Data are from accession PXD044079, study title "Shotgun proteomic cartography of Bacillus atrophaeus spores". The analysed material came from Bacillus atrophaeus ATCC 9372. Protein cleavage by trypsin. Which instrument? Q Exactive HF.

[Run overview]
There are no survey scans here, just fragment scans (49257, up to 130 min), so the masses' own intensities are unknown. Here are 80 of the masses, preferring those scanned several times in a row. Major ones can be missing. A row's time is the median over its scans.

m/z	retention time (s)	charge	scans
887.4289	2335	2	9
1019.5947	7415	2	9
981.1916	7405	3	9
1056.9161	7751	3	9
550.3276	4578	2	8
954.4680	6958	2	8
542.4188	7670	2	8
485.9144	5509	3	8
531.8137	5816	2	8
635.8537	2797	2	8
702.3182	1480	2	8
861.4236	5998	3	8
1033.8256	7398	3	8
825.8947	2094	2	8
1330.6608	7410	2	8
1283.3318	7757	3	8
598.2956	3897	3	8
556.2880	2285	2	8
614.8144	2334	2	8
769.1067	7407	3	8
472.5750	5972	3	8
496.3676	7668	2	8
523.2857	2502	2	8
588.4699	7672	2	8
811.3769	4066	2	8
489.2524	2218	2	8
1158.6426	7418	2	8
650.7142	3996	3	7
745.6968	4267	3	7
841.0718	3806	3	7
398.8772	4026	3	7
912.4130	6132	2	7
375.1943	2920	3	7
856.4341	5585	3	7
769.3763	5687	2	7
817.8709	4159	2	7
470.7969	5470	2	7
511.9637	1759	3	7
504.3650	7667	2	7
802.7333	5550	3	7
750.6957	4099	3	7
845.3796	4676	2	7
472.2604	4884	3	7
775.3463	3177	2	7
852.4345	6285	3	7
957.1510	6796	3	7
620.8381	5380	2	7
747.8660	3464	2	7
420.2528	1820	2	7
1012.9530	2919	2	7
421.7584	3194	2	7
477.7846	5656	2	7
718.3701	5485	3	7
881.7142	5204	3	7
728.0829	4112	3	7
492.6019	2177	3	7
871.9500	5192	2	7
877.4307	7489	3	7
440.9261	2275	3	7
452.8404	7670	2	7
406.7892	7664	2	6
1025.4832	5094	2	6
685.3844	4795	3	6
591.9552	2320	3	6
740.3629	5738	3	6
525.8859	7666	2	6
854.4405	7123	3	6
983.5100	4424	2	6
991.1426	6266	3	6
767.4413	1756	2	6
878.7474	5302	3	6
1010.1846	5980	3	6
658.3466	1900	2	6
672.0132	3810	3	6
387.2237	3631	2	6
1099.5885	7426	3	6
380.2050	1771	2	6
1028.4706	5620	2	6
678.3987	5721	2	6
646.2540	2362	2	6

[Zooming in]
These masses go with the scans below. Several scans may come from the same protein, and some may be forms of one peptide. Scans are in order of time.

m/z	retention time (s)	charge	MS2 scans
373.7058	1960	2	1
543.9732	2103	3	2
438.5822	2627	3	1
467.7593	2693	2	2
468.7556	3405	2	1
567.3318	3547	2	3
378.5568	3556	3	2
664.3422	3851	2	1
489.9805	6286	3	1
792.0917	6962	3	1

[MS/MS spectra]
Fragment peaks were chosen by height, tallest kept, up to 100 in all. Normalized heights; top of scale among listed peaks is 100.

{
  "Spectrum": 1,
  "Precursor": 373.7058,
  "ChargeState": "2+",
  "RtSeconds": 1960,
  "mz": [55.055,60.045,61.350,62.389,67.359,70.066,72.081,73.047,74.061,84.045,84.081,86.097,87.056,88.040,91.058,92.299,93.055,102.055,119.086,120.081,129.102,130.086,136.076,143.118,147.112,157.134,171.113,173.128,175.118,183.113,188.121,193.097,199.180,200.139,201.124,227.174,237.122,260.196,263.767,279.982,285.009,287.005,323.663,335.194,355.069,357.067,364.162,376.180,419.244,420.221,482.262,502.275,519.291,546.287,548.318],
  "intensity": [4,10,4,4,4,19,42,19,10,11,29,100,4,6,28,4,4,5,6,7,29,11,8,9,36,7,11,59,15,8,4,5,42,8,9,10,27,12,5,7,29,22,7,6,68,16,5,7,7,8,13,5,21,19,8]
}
Suggested sequence: SLGLNDK [tentative, 55%]; else something else [tentative, 45%]
Annotation: 60.05 a1, 84.08 imm(K-NH3), 86.10 imm(L/I), 87.06 imm(N), 88.04 imm(D), 129.10 y1-H2O, 130.09 y1-NH3, 147.11 y1, 173.13 a2, 183.11 b2-H2O, 201.12 b2, 376.18 y3, 546.29 y5

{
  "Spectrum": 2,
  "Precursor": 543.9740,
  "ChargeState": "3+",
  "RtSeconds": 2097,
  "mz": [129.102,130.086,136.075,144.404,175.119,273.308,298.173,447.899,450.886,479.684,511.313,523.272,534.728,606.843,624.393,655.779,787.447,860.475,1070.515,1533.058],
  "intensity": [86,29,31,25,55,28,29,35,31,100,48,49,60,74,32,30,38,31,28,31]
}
Suggested sequence: TSKTPLSQYLAHKR [fairly confident, 90%]
Annotation: 136.08 imm(Y), 175.12 y1, 298.17 internal PLS, 511.31 y4, 606.84 y10²⁺, 624.39 y5, 787.45 y6

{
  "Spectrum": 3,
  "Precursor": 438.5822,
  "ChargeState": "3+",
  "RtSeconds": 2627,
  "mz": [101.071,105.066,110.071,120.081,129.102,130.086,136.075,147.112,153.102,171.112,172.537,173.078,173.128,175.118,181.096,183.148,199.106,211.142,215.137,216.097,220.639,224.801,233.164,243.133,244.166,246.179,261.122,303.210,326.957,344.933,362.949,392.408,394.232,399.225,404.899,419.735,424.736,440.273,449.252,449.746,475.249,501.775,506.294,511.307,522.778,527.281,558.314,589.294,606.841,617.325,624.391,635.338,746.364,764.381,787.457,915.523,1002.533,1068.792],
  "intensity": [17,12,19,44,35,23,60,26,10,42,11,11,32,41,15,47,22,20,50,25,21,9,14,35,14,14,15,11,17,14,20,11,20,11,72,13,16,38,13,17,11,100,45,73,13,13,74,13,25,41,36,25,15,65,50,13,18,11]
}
Against scan 2, the neutral mass is about 316.18 Da lighter. Shared peaks include scan 2's y1, y4, y5, y6 and y10²⁺.
Suggested sequence: TPLSQYLAHKR [confident, 99%]
Annotation: 101.07 imm(Q), 110.07 imm(H), 136.08 imm(Y), 171.11 a2, 175.12 y1, 181.10 b2-H2O, 183.15 internal PL-CO, 199.11 b2, 211.14 internal PL, 216.10 internal SQ, 220.64 y3²⁺, 303.21 y2, 394.23 y6²⁺, 399.23 b4, 404.90 y10³⁺, 440.27 y3, 449.75 y7-NH3²⁺, 501.78 y8²⁺, 511.31 y4, 527.28 b5, 558.31 y9²⁺, 589.29 internal PLSQY, 606.84 y10²⁺, 624.39 y5, 787.46 y6, 915.52 y7, 1002.53 y8

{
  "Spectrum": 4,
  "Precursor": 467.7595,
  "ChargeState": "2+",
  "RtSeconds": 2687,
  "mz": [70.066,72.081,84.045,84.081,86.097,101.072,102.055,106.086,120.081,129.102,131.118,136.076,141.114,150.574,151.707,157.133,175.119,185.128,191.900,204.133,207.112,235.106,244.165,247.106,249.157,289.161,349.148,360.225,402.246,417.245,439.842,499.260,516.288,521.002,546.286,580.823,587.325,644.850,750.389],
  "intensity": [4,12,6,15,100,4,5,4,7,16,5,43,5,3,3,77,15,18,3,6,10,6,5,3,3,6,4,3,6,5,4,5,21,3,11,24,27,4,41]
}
Suggested sequence: AIYANINR [confident, 99%]
Annotation: 86.10 imm(L/I), 136.08 imm(Y), 157.13 a2, 175.12 y1, 185.13 b2, 207.11 internal YA-CO, 235.11 internal YA, 289.16 y2, 349.15 internal YAN, 402.25 y3, 499.26 y4-NH3, 516.29 y4, 587.33 y5, 750.39 y6

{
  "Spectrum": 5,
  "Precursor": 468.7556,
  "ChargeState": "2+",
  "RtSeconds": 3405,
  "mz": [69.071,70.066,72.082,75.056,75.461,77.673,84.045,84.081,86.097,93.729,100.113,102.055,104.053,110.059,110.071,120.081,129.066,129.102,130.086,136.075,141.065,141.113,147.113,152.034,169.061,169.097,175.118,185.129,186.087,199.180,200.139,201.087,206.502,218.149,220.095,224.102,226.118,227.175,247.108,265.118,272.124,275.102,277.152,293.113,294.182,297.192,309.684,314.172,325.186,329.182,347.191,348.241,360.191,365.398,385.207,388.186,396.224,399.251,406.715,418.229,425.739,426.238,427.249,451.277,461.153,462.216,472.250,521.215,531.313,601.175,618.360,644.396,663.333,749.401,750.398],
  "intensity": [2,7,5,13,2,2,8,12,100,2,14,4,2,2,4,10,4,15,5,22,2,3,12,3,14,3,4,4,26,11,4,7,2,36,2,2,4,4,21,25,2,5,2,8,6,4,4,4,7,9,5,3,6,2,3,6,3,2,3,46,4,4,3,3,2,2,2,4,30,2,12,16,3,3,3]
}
Suggested sequence: EYLIAEAK [confident, 99%]
Annotation: 84.05 imm(E-H2O), 84.08 imm(K-NH3), 86.10 imm(L/I), 102.06 a1, 129.10 y1-H2O, 130.09 y1-NH3, 136.08 imm(Y), 147.11 y1, 185.13 internal IA, 199.18 internal LI-CO, 200.14 y2-H2O, 201.09 internal AE, 218.15 y2, 227.18 internal LI, 265.12 a2, 272.12 internal AEA, 275.10 b2-H2O, 277.15 internal YL, 293.11 b2, 314.17 internal IAE, 329.18 y3-H2O, 347.19 y3, 385.21 internal IAEA, 388.19 b3-H2O, 418.23 y4, 531.31 y5, 644.40 y6

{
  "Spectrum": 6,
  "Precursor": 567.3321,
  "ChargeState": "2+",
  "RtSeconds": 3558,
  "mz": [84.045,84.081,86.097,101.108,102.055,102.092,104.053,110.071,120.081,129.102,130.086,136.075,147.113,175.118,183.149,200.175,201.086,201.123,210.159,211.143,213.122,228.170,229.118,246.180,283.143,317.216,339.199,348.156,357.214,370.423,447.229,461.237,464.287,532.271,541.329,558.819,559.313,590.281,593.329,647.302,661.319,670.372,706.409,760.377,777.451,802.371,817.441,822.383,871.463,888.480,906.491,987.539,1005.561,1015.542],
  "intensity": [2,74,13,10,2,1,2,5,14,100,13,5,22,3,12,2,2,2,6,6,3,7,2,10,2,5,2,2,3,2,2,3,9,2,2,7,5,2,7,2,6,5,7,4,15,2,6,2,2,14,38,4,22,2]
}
Suggested sequence: KVEAIEFAVK [confident, 99%]
Annotation: 84.05 imm(E-H2O), 84.08 imm(K-NH3), 86.10 imm(L/I), 101.11 a1, 102.06 imm(E), 120.08 imm(F), 129.10 y1-H2O, 130.09 y1-NH3, 147.11 y1, 200.18 a2, 201.09 internal EA, 201.12 internal VE-CO, 210.16 b2-H2O, 211.14 b2-NH3, 228.17 b2, 229.12 internal VE, 246.18 y2, 317.22 y3, 339.20 b3-H2O, 348.16 internal EFA, 357.21 b3, 461.24 internal AIEF, 464.29 y4, 541.33 b5, 558.82 p-NH3²⁺, 593.33 y5, 670.37 b6, 706.41 y6, 777.45 y7, 817.44 b7, 871.46 b8-NH3, 888.48 b8, 906.49 y8, 987.54 b9, 1005.56 y9

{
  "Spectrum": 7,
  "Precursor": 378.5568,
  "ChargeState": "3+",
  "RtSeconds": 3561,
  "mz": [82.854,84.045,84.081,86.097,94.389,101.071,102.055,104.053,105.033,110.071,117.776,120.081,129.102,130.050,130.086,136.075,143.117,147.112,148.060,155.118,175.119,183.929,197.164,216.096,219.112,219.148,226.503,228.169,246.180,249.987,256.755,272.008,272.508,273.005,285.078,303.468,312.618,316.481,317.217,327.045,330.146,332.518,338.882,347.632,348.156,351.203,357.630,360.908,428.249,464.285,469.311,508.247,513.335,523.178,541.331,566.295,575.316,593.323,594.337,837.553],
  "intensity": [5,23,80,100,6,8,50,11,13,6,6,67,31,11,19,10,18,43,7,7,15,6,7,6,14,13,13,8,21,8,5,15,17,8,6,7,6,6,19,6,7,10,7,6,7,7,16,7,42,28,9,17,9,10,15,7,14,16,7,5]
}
Same neutral mass as scan 6, in a different charge state and at about the same time. Recurring here: scan 6's b2, b5, y1, y2, y3, y4 and y5.
Suggested sequence: KVEAIEFAVK [confident, 99%]
Annotation: 84.05 imm(E-H2O), 84.08 imm(K-NH3), 86.10 imm(L/I), 102.06 imm(E), 120.08 imm(F), 129.10 y1-H2O, 130.09 y1-NH3, 147.11 y1, 219.11 internal FA, 228.17 b2, 246.18 y2, 317.22 y3, 348.16 internal EFA, 428.25 b4, 464.29 y4, 513.34 a5, 541.33 b5, 575.32 y5-H2O, 593.32 y5

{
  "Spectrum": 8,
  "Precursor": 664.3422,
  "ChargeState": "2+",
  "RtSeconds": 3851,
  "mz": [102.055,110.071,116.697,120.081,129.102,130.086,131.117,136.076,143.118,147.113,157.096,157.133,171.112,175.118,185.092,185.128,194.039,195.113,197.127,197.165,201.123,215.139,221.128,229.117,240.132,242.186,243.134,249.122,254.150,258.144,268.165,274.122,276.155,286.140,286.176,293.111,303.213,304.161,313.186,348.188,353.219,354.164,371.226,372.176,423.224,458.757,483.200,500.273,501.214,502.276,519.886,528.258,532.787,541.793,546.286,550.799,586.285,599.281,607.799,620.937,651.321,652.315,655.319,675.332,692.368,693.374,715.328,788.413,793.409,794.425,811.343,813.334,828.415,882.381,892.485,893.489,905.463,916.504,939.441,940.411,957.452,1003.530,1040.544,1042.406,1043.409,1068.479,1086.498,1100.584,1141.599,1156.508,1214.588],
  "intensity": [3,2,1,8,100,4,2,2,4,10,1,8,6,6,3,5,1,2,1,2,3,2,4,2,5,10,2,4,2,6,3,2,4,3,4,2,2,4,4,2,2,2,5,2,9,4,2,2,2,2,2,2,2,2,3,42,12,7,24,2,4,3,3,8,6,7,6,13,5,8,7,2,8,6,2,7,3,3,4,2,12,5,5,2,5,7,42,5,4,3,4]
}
Suggested sequence: IKEELEYFEK [confident, 99%]
Annotation: 102.06 imm(E), 120.08 imm(F), 129.10 y1-H2O, 130.09 y1-NH3, 136.08 imm(Y), 147.11 y1, 242.19 b2, 258.14 y2-H2O, 276.16 y2, 353.22 b3-H2O, 354.16 internal EEL-H2O, 371.23 b3, 372.18 internal EEL, 423.22 y3, 500.27 b4, 501.21 internal EELE, 586.29 y4, 599.28 y9-NH3²⁺, 607.80 y9²⁺, 715.33 y5, 828.42 y6, 905.46 b7, 939.44 y7-H2O, 957.45 y7, 1068.48 y8-H2O, 1086.50 y8, 1214.59 y9
Probable co-eluting peptide: IDPSKLELEER (2+, m/z 664.86): 175.12 y1, 229.12 b2, 304.16 y2, 546.29 y4, 675.33 y5, 788.41 y6, 916.50 y7

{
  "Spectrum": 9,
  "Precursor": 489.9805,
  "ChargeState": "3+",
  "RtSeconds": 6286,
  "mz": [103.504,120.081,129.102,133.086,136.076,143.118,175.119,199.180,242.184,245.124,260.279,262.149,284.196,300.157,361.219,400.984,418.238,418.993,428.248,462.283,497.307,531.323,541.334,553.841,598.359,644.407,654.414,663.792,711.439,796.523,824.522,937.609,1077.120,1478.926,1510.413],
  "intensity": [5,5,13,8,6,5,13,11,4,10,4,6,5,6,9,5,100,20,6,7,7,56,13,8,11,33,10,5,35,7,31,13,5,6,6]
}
Suggested sequence: GILKADIILIGVSR [confident, 99%]
Annotation: 143.12 a2, 175.12 y1, 242.18 internal LK, 245.12 y2-NH3, 262.15 y2, 284.20 b3, 300.16 internal ADI, 361.22 y3, 418.24 y4, 428.25 internal LKAD, 531.32 y5, 598.36 b6, 644.41 y6, 711.44 b7, 796.52 a8, 824.52 b8, 937.61 b9

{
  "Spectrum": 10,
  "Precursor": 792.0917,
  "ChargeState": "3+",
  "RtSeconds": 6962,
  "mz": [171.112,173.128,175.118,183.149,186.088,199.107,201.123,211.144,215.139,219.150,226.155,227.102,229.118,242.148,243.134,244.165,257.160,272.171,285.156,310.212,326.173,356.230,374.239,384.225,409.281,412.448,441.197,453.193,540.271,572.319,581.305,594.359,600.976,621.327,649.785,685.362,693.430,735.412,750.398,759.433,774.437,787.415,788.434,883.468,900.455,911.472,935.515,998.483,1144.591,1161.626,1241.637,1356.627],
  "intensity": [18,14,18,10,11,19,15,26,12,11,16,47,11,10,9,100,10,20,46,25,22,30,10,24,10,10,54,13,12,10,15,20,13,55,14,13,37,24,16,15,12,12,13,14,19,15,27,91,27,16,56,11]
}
Suggested sequence: VANVPIVPEVDPPEELFAVDPK [fairly confident, 90%]
Annotation: 171.11 b2, 226.16 y2-H2O, 244.17 y2, 257.16 a3, 285.16 b3, 310.21 internal VPI, 326.17 internal VPE, 356.23 a4, 384.23 b4, 409.28 internal VPIV, 441.20 internal PEVD, 594.36 b6, 621.33 y11²⁺, 693.43 b7, 1144.59 y10, 1241.64 y11

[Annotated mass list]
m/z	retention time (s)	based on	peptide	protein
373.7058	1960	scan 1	SLGLNDK (uncertain)	Putative pyruvate, phosphate dikinase regulatory protein (A0ABM5LYZ4), if the peptide is right
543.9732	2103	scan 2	TSKTPLSQYLAHKR	Putative pyruvate, phosphate dikinase regulatory protein (A0ABM5LYZ4)
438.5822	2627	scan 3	TPLSQYLAHKR	Putative pyruvate, phosphate dikinase regulatory protein (A0ABM5LYZ4)
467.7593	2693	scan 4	AIYANINR	Putative pyruvate, phosphate dikinase regulatory protein (A0ABM5LYZ4)
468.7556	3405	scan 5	EYLIAEAK	Putative pyruvate, phosphate dikinase regulatory protein (A0ABM5LYZ4)
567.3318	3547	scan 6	KVEAIEFAVK	Putative pyruvate, phosphate dikinase regulatory protein (A0ABM5LYZ4)
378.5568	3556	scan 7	KVEAIEFAVK	Putative pyruvate, phosphate dikinase regulatory protein (A0ABM5LYZ4)
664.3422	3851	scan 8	IKEELEYFEK	Putative pyruvate, phosphate dikinase regulatory protein (A0ABM5LYZ4)
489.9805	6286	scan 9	GILKADIILIGVSR	Putative pyruvate, phosphate dikinase regulatory protein (A0ABM5LYZ4)
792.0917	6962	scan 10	VANVPIVPEVDPPEELFAVDPK	Putative pyruvate, phosphate dikinase regulatory protein (A0ABM5LYZ4)

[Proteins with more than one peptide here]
- Scans 2, 3, 4, 5, 6, 7, 8, 9 and 10: 8 peptides of Putative pyruvate, phosphate dikinase regulatory protein (BATR1942_10925, A0ABM5LYZ4). These scans cover residues 74-81, 123-132, 141-168, 171-192 and 221-238 of its 270 residues. Scan 1 may belong here too.